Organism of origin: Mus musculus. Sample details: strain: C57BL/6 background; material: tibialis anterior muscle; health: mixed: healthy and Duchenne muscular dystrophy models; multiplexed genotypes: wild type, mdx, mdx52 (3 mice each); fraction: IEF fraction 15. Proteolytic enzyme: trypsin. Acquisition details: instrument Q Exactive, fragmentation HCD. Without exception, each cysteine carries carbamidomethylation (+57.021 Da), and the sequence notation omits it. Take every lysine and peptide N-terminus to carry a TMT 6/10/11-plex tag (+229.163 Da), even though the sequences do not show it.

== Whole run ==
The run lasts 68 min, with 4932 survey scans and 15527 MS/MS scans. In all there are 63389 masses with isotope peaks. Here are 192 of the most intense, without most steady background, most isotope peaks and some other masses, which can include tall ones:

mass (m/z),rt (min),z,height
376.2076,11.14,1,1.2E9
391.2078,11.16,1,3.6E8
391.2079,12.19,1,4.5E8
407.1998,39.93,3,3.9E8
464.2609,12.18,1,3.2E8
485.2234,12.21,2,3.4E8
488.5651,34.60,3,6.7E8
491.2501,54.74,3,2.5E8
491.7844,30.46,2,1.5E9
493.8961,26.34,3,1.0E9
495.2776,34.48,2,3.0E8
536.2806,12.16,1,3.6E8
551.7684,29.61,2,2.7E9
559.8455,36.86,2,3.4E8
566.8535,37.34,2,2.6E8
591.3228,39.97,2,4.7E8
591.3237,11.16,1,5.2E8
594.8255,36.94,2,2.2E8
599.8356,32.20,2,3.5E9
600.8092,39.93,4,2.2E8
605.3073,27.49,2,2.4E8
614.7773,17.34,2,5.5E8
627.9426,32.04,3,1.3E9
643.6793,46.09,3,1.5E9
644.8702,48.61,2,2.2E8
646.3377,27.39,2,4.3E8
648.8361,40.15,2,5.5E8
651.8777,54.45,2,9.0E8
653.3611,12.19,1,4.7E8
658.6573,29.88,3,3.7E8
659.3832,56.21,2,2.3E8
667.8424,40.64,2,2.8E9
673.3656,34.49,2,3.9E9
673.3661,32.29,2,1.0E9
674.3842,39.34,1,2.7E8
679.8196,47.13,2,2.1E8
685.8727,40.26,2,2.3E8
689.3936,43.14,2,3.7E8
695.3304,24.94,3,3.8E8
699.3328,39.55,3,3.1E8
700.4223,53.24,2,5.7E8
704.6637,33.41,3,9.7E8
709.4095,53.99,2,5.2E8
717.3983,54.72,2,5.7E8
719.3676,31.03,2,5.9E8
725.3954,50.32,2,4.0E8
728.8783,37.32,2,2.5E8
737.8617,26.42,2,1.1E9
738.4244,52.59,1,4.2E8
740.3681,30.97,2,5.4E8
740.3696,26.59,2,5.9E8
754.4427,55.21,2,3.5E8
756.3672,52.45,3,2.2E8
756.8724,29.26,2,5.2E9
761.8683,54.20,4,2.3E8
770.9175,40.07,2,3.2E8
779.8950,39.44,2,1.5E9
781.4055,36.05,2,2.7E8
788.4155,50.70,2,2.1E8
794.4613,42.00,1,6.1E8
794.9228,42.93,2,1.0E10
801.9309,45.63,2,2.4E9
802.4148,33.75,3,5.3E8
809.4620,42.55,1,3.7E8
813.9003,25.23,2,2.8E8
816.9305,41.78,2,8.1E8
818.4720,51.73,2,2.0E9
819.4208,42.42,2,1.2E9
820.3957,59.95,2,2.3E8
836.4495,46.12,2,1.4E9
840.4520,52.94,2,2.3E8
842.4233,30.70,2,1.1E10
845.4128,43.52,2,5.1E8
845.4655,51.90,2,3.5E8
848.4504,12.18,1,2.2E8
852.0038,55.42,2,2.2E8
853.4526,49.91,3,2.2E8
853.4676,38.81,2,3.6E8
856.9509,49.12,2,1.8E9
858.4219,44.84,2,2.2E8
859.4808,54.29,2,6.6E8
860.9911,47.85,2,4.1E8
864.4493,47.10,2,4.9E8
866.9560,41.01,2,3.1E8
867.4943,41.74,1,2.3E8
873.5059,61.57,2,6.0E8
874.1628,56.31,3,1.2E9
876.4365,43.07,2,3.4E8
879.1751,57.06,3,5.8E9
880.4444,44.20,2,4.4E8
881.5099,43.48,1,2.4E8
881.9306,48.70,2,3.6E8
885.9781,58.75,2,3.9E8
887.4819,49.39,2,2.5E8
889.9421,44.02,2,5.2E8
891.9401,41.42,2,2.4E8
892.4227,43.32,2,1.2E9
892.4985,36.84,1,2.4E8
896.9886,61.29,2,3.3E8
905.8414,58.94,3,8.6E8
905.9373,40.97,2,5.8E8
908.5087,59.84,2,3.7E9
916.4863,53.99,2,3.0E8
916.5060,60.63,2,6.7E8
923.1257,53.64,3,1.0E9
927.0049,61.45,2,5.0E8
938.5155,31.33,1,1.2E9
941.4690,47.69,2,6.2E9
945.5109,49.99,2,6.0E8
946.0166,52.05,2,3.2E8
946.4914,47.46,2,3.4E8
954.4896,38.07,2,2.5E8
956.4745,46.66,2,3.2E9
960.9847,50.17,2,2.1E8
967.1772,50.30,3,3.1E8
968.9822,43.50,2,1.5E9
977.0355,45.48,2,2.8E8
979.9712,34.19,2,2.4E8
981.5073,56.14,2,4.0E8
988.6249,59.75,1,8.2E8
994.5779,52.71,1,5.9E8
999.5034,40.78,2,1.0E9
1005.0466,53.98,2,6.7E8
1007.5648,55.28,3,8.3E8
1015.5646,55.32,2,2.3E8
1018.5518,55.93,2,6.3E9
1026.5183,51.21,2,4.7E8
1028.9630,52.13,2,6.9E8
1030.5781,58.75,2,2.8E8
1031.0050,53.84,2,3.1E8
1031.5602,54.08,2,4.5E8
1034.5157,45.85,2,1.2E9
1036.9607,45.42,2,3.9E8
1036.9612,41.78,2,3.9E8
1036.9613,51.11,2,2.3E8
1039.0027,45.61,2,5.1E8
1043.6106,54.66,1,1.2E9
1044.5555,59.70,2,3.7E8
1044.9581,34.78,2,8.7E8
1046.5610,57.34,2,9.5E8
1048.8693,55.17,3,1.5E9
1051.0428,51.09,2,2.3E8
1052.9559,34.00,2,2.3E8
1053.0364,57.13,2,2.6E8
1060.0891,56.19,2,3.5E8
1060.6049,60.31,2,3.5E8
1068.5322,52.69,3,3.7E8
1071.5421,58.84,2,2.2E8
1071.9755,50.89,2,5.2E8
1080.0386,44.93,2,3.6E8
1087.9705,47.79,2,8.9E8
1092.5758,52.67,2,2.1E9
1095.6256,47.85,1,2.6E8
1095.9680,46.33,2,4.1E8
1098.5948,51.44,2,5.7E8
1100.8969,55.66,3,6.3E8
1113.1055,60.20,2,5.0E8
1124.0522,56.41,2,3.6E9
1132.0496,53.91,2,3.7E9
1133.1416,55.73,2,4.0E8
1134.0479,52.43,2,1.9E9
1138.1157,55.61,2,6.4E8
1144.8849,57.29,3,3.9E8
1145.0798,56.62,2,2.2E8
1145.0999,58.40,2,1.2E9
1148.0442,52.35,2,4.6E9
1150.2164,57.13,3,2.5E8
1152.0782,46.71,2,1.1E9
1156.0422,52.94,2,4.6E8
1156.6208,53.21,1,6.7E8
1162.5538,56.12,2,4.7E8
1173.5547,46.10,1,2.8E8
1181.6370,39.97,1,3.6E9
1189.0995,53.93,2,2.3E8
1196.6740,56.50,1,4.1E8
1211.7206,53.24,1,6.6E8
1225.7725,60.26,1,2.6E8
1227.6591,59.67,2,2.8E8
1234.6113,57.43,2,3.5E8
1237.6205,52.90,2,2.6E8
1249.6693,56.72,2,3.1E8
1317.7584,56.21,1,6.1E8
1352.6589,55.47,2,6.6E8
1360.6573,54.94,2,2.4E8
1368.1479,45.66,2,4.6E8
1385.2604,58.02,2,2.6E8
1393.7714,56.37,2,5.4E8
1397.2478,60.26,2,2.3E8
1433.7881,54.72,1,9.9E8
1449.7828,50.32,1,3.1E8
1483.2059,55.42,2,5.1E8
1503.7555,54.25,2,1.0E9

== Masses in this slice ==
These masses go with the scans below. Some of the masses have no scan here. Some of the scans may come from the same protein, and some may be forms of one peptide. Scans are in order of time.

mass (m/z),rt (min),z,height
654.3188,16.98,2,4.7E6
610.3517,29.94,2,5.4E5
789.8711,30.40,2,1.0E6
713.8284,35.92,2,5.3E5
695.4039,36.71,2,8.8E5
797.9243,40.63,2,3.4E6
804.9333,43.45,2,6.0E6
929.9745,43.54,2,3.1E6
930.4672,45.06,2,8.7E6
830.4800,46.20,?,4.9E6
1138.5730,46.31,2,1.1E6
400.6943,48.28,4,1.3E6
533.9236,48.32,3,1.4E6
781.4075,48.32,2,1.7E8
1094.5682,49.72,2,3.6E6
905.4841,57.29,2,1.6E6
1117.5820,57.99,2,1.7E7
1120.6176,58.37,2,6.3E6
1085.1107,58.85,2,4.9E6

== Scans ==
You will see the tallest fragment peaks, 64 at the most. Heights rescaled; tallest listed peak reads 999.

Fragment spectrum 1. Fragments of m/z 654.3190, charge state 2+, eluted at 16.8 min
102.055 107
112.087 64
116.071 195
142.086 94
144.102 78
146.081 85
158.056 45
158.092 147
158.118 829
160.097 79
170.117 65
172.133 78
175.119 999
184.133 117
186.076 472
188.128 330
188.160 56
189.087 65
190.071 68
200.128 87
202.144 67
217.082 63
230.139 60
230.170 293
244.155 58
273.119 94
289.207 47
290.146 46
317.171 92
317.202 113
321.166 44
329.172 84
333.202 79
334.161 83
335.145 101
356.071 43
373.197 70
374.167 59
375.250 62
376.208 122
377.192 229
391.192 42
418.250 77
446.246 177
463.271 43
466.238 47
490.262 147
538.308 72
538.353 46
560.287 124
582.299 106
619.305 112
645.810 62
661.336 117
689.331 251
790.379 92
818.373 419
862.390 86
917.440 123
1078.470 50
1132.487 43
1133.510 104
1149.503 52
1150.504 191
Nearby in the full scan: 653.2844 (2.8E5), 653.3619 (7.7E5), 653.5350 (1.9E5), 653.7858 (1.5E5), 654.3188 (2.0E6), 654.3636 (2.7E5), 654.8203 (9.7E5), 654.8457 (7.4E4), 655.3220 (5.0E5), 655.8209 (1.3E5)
Marked peaks:
175.119	y1
290.146	y2
391.192	y3
490.262	y4
619.305	y5
862.390	y7
317.202	b1
446.246	b2
560.287	b3
689.331	b4
818.373	b5
917.440	b6
1133.510	b8
158.092	y1-NH3
273.119	y2-NH3
374.167	y3-NH3
289.207	a1
418.250	a2
661.336	a4
790.379	a5
645.810	prec-NH3^2+
102.055	imm(E)
112.087	imm(R-NH3)
230.170	intact tag
Proposed sequence: SENEEVTDR
Certainty: high
Next best: -

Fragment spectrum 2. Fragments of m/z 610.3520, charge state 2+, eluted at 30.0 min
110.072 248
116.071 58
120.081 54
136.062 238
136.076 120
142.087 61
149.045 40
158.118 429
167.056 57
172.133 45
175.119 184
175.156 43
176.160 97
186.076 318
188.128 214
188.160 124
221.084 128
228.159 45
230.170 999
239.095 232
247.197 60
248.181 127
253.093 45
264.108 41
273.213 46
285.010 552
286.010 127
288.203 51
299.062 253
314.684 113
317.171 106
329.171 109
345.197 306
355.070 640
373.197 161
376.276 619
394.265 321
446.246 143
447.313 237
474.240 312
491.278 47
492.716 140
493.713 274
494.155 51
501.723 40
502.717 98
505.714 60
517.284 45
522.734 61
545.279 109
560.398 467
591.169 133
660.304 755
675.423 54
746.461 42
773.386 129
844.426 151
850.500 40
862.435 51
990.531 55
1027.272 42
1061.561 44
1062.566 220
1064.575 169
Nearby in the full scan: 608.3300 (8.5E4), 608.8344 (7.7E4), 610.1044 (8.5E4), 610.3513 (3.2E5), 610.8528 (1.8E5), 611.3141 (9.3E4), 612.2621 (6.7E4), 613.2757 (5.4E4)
Marked peaks:
376.276	y1
447.313	y2
560.398	y3
675.423	y4
746.461	y5
345.197	b1
474.240	b2
545.279	b3
660.304	b4
773.386	b5
844.426	b6
446.246	a2
517.284	a3
230.170	intact tag
Proposed sequence: DEADLAK
Certainty: high
Next best: -

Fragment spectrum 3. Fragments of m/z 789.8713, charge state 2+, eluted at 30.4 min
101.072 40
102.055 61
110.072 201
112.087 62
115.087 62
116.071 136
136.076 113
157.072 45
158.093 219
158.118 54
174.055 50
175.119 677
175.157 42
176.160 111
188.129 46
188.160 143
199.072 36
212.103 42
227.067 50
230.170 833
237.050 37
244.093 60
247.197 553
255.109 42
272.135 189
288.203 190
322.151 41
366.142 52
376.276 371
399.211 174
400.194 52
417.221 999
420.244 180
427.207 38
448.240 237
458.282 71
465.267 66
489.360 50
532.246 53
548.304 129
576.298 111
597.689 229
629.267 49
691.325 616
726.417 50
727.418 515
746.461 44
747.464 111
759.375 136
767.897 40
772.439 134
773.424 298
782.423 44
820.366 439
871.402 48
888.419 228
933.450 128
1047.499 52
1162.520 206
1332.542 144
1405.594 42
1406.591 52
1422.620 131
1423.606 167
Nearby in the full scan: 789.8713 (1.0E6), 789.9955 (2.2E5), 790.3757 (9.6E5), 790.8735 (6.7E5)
Marked peaks:
175.119	y1
417.221	y3
532.246	y4
759.375	y6
888.419	y7
448.240	b1
576.298	b2
691.325	b3
820.366	b4
933.450	b5
1047.499	b6
1162.520	b7
158.093	y1-NH3
272.135	y2-NH3
399.211	y3-H2O
400.194	y3-NH3
629.267	y5-NH3
420.244	a1
548.304	a2
244.093	int(QD)
101.072	imm(Q)
102.055	imm(E)
112.087	imm(R-NH3)
230.170	intact tag
Proposed sequence: W(diox)QDELNDQNR
Certainty: fairly high
Next best: -

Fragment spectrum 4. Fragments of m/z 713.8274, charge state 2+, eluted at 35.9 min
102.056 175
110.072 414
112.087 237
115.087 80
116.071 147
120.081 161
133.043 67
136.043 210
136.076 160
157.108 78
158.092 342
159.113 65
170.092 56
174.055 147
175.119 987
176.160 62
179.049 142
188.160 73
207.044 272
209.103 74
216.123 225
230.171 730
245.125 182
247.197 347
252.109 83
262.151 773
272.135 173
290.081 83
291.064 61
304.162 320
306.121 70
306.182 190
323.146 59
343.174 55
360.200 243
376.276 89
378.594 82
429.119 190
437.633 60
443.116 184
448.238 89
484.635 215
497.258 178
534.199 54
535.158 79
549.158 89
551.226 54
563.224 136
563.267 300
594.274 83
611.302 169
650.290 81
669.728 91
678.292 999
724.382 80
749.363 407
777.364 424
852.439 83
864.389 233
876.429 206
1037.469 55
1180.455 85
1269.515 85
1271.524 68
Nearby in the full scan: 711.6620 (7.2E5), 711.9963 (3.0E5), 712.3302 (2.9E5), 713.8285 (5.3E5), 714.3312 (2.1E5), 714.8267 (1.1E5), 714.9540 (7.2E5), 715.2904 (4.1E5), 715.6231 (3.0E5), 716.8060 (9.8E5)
Marked peaks:
175.119	y1
262.151	y2
551.226	y4
650.290	y5
749.363	y6
864.389	y7
448.238	b1
563.267	b2
678.292	b3
777.364	b4
876.429	b5
157.108	y1-H2O
158.092	y1-NH3
245.125	y2-NH3
534.199	y4-NH3
290.081	int(CE)
102.056	imm(E)
112.087	imm(R-NH3)
133.043	imm(C(cam))
230.171	intact tag
Proposed sequence: W(diox)DDVVCESR
Certainty: fairly high
Next best: -

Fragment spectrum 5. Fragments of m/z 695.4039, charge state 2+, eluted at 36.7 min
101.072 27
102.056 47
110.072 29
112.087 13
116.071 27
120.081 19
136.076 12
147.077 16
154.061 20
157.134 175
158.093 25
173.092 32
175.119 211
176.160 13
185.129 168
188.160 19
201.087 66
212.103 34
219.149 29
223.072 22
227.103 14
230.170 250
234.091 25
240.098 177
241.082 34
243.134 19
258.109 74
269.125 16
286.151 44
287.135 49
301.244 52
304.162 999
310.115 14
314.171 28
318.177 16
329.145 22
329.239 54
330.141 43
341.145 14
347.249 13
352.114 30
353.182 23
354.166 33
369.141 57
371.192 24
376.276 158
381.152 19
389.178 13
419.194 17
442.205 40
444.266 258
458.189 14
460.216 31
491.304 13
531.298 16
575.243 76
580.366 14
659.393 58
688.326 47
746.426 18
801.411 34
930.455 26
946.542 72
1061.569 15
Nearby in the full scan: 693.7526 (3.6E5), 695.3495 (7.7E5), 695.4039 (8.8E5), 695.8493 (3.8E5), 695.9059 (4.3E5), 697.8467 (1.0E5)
Marked peaks:
376.276	y1
491.304	y2
659.393	y4
746.426	y5
946.542	y7
1061.569	y8
329.239	b1
444.266	b2
531.298	b3
301.244	a1
230.170	intact tag
Proposed sequence: VN(deam)SLSPADK
Certainty: high
Next best: -

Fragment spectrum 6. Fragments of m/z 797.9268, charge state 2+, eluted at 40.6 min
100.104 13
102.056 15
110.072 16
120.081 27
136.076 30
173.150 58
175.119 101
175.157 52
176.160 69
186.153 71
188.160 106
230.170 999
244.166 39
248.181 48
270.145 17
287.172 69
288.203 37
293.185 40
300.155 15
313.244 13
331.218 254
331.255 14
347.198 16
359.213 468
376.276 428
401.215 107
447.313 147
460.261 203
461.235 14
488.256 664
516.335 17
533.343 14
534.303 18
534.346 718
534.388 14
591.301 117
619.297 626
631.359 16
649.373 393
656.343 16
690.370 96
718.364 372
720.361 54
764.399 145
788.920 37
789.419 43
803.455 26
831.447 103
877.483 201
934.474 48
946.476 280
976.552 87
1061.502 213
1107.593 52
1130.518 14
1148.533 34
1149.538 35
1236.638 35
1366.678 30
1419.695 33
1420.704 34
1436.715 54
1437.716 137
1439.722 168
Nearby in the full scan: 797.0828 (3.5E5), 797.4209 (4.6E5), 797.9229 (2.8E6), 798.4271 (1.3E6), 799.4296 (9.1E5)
Marked peaks:
376.276	y1
447.313	y2
534.346	y3
649.373	y4
764.399	y5
877.483	y6
976.552	y7
1107.593	y8
1236.638	y9
359.213	b1
488.256	b2
619.297	b3
718.364	b4
831.447	b5
946.476	b6
1061.502	b7
1148.533	b8
516.335	y3-H2O
631.359	y4-H2O
1130.518	b8-H2O
331.218	a1
460.261	a2
591.301	a3
690.370	a4
803.455	a5
788.920	prec-H2O^2+
789.419	prec-NH3^2+
102.056	imm(E)
230.170	intact tag
1149.538	b8 M+1
Proposed sequence: EEMVLDDSAK
Certainty: high
Next best: -

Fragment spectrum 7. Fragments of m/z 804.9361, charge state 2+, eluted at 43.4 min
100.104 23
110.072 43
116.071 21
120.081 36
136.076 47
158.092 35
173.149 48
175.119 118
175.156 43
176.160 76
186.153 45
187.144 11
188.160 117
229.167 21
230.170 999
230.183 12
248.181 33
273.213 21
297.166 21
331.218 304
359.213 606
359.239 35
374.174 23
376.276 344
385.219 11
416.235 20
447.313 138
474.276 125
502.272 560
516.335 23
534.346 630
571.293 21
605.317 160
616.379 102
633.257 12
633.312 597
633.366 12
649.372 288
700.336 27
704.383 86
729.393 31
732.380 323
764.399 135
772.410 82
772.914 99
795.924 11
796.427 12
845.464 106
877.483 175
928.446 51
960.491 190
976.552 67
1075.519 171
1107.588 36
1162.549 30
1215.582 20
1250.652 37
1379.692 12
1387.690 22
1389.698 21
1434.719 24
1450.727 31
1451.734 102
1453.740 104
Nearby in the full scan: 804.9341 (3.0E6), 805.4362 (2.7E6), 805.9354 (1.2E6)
Against scan 6, this peptide measures about 14.02 Da heavier. Recurring here: that scan's y1, y2, y3, y4, y5, y6, y7 and y8. Shifted by that mass: that scan's b2 to 502.272, b3 to 633.312, b4 to 732.380, b5 to 845.464, b6 to 960.491.
Marked peaks:
376.276	y1
447.313	y2
534.346	y3
649.372	y4
764.399	y5
877.483	y6
976.552	y7
1107.588	y8
1250.652	y9
359.213	b1
502.272	b2
633.312	b3
732.380	b4
845.464	b5
960.491	b6
1075.519	b7
1162.549	b8
516.335	y3-H2O
1215.582	b9-H2O
331.218	a1
474.276	a2
605.317	a3
704.383	a4
795.924	prec-H2O^2+
374.174	int(E(me)MV)
230.170	intact tag
796.427	prec-H2O^2+ M+1
Proposed sequence: EE(me)MVLDDSAK
Certainty: fairly high
Next best: -

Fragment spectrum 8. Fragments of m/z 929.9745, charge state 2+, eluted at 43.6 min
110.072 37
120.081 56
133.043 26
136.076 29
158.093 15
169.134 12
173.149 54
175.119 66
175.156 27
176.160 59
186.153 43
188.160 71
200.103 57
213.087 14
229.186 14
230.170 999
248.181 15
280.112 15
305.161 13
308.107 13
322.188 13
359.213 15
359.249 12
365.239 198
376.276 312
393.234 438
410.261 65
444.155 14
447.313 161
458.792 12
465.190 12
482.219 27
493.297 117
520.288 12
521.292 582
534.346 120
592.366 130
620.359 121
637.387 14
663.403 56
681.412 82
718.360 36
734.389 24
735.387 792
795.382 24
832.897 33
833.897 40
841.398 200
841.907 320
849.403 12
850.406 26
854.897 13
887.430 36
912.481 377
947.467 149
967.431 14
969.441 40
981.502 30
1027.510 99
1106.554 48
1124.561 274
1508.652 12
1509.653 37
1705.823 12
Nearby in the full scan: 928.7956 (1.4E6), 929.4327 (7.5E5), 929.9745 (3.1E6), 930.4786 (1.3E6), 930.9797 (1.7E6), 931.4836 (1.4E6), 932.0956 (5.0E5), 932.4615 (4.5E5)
Marked peaks:
376.276	y1
447.313	y2
534.346	y3
681.412	y4
912.481	y6
1027.510	y7
1124.561	y8
393.234	b1
521.292	b2
620.359	b3
735.387	b4
947.467	b6
359.249	y1-NH3
663.403	y4-H2O
1106.554	y8-H2O
718.360	b4-NH3
365.239	a1
493.297	a2
592.366	a3
213.087	int(DP)
280.112	int(CF-CO)
308.107	int(CF)
444.155	int(PDAC)
120.081	imm(F)
133.043	imm(C(cam))
136.076	imm(Y)
230.170	intact tag
Proposed sequence: YQVDPDACFSAK
Certainty: high
Next best: -

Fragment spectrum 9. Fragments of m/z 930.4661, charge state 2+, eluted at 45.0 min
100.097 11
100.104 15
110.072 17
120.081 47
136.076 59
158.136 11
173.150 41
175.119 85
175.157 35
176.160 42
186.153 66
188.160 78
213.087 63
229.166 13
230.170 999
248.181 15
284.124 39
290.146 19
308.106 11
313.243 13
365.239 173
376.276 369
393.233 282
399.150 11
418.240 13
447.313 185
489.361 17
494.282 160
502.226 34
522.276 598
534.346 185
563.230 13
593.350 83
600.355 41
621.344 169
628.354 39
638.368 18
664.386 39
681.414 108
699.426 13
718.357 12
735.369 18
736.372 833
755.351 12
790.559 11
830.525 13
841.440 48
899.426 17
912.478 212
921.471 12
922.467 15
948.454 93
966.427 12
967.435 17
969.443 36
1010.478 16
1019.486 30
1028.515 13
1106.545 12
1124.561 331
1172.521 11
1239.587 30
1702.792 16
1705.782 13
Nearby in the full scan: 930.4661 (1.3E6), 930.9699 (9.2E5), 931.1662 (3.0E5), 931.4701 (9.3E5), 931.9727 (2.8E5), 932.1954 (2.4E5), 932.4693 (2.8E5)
Relative to scan 8, this peptide measures about 0.98 Da heavier. Shared peaks include that scan's b1, y1, y2, y3, y4, y6 and y8. Moved by the same mass: that scan's b2 to 522.276, b3 to 621.344, b4 to 736.372, b6 to 948.454.
Marked peaks:
376.276	y1
447.313	y2
534.346	y3
681.414	y4
841.440	y5
912.478	y6
1124.561	y8
1239.587	y9
393.233	b1
522.276	b2
621.344	b3
736.372	b4
948.454	b6
1019.486	b7
664.386	y4-NH3
1010.478	y7-NH3
1106.545	y8-H2O
718.357	b4-H2O
365.239	a1
494.282	a2
593.350	a3
213.087	int(DP)
284.124	int(PDA)
308.106	int(CF)
399.150	int(DPDA)
120.081	imm(F)
136.076	imm(Y)
230.170	intact tag
Proposed sequence: YQ(deam)VDPDACFSAK
Certainty: high
Next best: -

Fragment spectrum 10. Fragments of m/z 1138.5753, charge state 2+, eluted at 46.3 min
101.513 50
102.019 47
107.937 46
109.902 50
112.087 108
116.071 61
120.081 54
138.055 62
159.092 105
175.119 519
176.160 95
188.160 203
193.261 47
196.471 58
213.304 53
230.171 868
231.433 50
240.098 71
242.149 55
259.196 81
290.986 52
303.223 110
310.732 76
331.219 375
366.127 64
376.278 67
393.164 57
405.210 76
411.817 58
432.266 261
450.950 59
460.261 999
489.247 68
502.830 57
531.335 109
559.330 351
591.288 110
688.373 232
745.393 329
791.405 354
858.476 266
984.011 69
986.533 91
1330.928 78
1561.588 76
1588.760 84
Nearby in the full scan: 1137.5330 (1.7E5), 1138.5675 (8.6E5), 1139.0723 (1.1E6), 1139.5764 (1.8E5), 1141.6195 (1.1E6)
Marked peaks:
175.119	y1
405.210	y3
591.288	y4
791.405	y6
1588.760	y13
331.219	b1
460.261	b2
559.330	b3
688.373	b4
745.393	b5
858.476	b6
986.533	b7
303.223	a1
432.266	a2
531.335	a3
242.149	int(LQ)
112.087	imm(R-NH3)
159.092	imm(W)
230.171	intact tag
Proposed sequence: TEVEGLQQQQDSLWTER
Certainty: high
Next best: -

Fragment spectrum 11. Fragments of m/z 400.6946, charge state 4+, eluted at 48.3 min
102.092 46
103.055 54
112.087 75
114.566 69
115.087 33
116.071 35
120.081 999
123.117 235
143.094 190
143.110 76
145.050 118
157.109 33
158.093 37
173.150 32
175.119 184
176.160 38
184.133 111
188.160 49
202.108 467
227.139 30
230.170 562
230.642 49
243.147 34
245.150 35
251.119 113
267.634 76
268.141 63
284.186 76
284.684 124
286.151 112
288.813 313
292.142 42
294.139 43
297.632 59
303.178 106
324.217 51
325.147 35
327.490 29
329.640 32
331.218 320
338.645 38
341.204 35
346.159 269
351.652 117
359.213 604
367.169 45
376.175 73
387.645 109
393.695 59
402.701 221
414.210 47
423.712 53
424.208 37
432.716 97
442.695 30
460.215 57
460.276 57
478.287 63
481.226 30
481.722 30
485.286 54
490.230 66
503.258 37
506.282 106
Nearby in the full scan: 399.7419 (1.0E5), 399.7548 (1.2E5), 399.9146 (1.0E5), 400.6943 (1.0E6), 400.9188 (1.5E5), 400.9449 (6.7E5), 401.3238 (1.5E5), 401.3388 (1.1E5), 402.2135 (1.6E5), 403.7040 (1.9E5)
Marked peaks:
175.119	y1
303.178	y2
376.175	y6^2+
432.716	y7^2+
490.230	y8^2+
359.213	b1
506.282	b2
157.109	y1-H2O
158.093	y1-NH3
286.151	y2-NH3
367.169	y6-H2O^2+
423.712	y7-H2O^2+
424.208	y7-NH3^2+
481.226	y8-H2O^2+
481.722	y8-NH3^2+
331.218	a1
478.287	a2
112.087	imm(R-NH3)
120.081	imm(F)
230.170	intact tag
Proposed sequence: EFDDLPLAEQR with a calcium ion in place of two protons (+37.947 Da) (unlocalised)
Certainty: fairly high
Next best: -

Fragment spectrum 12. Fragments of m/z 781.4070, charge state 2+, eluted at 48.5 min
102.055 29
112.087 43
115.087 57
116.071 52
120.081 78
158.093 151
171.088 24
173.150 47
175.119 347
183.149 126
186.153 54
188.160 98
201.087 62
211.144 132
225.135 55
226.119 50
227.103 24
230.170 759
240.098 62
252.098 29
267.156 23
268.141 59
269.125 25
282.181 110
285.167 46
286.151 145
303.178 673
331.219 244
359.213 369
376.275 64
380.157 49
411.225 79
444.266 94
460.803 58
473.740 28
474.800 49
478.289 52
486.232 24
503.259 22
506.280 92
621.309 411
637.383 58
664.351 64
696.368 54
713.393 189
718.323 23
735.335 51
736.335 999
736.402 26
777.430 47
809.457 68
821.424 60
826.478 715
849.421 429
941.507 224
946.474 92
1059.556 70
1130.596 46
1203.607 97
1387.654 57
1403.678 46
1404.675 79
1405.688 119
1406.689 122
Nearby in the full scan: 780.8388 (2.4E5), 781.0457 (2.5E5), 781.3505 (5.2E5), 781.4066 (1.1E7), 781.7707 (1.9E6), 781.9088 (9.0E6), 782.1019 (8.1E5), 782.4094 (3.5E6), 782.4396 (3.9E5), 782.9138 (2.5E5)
Relative to scan 11, this peptide measures about 37.95 Da lighter. Shared peaks include scan 11's b1, b2, y1 and y2.
Marked peaks:
175.119	y1
303.178	y2
503.259	y4
713.393	y6
826.478	y7
941.507	y8
1203.607	y10
359.213	b1
506.280	b2
621.309	b3
736.335	b4
849.421	b5
946.474	b6
1059.556	b7
1130.596	b8
158.093	y1-NH3
285.167	y2-H2O
286.151	y2-NH3
486.232	y4-NH3
696.368	y6-NH3
809.457	y7-NH3
718.323	b4-H2O
331.219	a1
478.289	a2
821.424	a5
183.149	int(LP-CO)
201.087	int(AE)
211.144	int(LP)
282.181	int(PLA)
411.225	int(PLAE)
102.055	imm(E)
112.087	imm(R-NH3)
120.081	imm(F)
230.170	intact tag
Proposed sequence: EFDDLPLAEQR
Certainty: high
Next best: -

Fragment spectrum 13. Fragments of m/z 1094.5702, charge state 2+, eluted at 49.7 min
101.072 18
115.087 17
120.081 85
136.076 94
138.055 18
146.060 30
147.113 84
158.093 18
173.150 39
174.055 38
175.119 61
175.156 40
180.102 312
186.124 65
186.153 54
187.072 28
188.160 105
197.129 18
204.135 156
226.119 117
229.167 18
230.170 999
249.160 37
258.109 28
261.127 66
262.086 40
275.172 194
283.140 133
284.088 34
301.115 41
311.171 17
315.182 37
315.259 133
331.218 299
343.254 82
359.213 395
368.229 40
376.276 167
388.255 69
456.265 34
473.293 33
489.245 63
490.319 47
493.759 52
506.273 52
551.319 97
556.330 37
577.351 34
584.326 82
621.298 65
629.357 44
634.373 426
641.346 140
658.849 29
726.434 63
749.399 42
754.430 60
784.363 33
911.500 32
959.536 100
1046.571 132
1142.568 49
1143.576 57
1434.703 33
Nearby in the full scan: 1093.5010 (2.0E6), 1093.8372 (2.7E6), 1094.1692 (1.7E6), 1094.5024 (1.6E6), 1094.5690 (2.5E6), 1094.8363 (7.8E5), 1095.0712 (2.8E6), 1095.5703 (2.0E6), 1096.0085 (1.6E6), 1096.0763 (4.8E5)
Marked peaks:
376.276	y1
490.319	y2
577.351	y3
634.373	y4
749.399	y5
959.536	y7
1046.571	y8
1434.703	y11
359.213	b1
456.265	b2
584.326	b3
641.346	b4
754.430	b5
1142.568	b8
473.293	y2-NH3
1143.576	y9-H2O
331.218	a1
556.330	a3
726.434	a5
283.140	int(PQG)
101.072	imm(Q)
230.170	intact tag
Proposed sequence: EPQGISWDSPLDGSNK
Certainty: high
Next best: -

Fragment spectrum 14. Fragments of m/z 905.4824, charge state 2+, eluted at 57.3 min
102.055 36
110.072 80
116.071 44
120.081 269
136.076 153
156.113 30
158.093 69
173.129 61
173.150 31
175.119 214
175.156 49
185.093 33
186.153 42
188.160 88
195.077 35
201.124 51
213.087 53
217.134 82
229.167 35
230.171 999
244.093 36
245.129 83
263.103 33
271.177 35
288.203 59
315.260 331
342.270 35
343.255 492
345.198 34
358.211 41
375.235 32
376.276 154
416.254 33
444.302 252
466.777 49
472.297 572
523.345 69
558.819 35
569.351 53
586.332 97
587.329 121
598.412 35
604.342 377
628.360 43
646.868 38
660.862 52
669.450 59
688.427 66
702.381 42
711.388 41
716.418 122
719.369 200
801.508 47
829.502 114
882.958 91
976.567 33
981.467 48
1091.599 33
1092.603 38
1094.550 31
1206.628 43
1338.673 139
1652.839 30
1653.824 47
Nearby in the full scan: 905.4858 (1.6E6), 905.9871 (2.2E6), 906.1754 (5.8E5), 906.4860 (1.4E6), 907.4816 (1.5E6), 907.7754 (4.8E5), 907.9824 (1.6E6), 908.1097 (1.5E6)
Marked peaks:
175.119	y1
288.203	y2
375.235	y3
604.342	y5
719.369	y6
981.467	y8
1094.550	y9
1338.673	y11
343.255	b1
472.297	b2
569.351	b3
716.418	b4
829.502	b5
976.567	b6
1091.599	b7
1206.628	b8
158.093	y1-NH3
271.177	y2-NH3
358.211	y3-NH3
586.332	y5-H2O
315.260	a1
444.302	a2
688.427	a4
801.508	a5
173.129	int(SL-CO)
201.124	int(SL)
217.134	int(PF-CO)
244.093	int(DQ)
245.129	int(PF)
263.103	int(FD)
102.055	imm(E)
120.081	imm(F)
230.171	intact tag
1092.603	b7 M+1
Proposed sequence: LEPFIFDDQTSLR
Certainty: high
Next best: -

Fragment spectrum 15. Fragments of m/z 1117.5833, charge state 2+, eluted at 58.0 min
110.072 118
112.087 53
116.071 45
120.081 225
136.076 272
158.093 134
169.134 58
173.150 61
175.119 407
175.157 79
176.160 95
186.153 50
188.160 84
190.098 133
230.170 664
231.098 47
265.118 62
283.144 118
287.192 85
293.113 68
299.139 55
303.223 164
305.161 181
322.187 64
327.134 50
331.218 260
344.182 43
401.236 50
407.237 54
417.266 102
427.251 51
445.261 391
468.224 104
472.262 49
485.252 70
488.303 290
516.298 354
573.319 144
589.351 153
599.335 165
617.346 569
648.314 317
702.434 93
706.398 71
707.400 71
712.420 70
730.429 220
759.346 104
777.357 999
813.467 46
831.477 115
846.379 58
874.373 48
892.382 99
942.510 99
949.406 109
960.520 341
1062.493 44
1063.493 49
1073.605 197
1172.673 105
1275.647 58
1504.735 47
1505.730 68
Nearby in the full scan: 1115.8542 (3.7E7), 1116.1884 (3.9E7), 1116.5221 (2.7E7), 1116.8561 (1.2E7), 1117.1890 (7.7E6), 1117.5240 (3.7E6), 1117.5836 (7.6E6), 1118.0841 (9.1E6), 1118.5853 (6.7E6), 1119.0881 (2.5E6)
Marked peaks:
175.119	y1
322.187	y2
485.252	y3
648.314	y4
777.357	y5
892.382	y6
949.406	y7
1062.493	y8
1504.735	y12
331.218	b1
445.261	b2
516.298	b3
617.346	b4
730.429	b5
831.477	b6
960.520	b7
1073.605	b8
1172.673	b9
158.093	y1-NH3
305.161	y2-NH3
468.224	y3-NH3
759.346	y5-H2O
874.373	y6-H2O
427.251	b2-H2O
599.335	b4-H2O
712.420	b5-H2O
813.467	b6-H2O
942.510	b7-H2O
303.223	a1
417.266	a2
488.303	a3
589.351	a4
702.434	a5
231.098	int(TE)
265.118	int(EY-CO)
293.113	int(EY)
299.139	int(YY-CO)
327.134	int(YY)
344.182	int(ITE)
112.087	imm(R-NH3)
120.081	imm(F)
136.076	imm(Y)
230.170	intact tag
1063.493	y8 M+1
1505.730	y12 M+1
Proposed sequence: TNATITELVIGN(deam)EYYFR
Certainty: high
Next best: -

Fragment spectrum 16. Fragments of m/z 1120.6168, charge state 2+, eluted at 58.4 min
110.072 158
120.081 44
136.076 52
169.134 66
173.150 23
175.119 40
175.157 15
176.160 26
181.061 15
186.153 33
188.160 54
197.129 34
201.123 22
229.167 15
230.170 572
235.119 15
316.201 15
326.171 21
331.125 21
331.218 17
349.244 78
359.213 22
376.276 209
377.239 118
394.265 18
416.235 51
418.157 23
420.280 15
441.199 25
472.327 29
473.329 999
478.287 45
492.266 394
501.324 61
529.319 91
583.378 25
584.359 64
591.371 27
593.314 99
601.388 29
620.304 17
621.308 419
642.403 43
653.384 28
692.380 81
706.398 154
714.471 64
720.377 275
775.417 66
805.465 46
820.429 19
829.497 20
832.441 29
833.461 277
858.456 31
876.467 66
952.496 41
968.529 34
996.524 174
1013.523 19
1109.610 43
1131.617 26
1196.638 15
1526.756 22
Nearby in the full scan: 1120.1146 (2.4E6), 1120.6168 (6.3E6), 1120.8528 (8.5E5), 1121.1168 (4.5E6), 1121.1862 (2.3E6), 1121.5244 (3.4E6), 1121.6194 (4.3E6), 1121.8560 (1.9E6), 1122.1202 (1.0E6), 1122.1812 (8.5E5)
Marked peaks:
376.276	y1
473.329	y2
601.388	y3
714.471	y4
829.497	y5
1131.617	y8
377.239	b1
492.266	b2
621.308	b3
720.377	b4
833.461	b5
996.524	b6
1109.610	b7
1196.638	b8
1526.756	b11
583.378	y3-H2O
584.359	y3-NH3
349.244	a1
593.314	a3
692.380	a4
805.465	a5
968.529	a6
201.123	int(LS)
331.125	int(SQD)
418.157	int(SSQD)
120.081	imm(F)
136.076	imm(Y)
230.170	intact tag
Proposed sequence: FDEVLYLSSQDLQPK
Certainty: high
Next best: -

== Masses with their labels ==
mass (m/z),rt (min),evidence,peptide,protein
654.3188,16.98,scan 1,SENEEVTDR,Atp2a1
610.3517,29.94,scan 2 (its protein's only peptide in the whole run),DEADLAK,Dhx29 (rests on one peptide)
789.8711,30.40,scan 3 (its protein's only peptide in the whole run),W(diox)QDELNDQNR,Engase (rests on one peptide)
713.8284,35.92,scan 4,W(diox)DDVVCESR,Lamb2
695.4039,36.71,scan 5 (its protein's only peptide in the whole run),VN(deam)SLSPADK,Pitrm1 (rests on one peptide)
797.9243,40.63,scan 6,EEMVLDDSAK,Atp2a1
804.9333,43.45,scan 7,EE(me)MVLDDSAK,Atp2a1
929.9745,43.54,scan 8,YQVDPDACFSAK,Vdac1
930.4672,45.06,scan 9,YQ(deam)VDPDACFSAK,Vdac1
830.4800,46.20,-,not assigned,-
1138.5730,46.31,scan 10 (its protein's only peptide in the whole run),TEVEGLQQQQDSLWTER,Golga4 (rests on one peptide)
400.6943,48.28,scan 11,"EFDDLPLAEQR plus a calcium ion in place of two protons (+37.947 Da), site not determined",Atp2a1
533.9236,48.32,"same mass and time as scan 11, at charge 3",EFDDLPLAEQR with a calcium ion in place of two protons (+37.947 Da) (unlocalised),Atp2a1
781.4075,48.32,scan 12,EFDDLPLAEQR,Atp2a1
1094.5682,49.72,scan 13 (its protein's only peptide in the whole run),EPQGISWDSPLDGSNK,Prkcq (rests on one peptide)
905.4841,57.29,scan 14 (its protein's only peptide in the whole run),LEPFIFDDQTSLR,Tlr3 (rests on one peptide)
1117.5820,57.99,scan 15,TNATITELVIGN(deam)EYYFR,Mybpc1
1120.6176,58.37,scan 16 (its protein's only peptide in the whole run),FDEVLYLSSQDLQPK,Rars2 (rests on one peptide)
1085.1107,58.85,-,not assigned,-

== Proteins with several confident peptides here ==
- Scans 1, 6, 7, 11 and 12: 3 peptides of Sarcoplasmic/endoplasmic reticulum calcium ATPase 1 (Atp2a1, Q8R429). These scans cover residues 574-583, 643-651 and 657-667 of its 994 residues.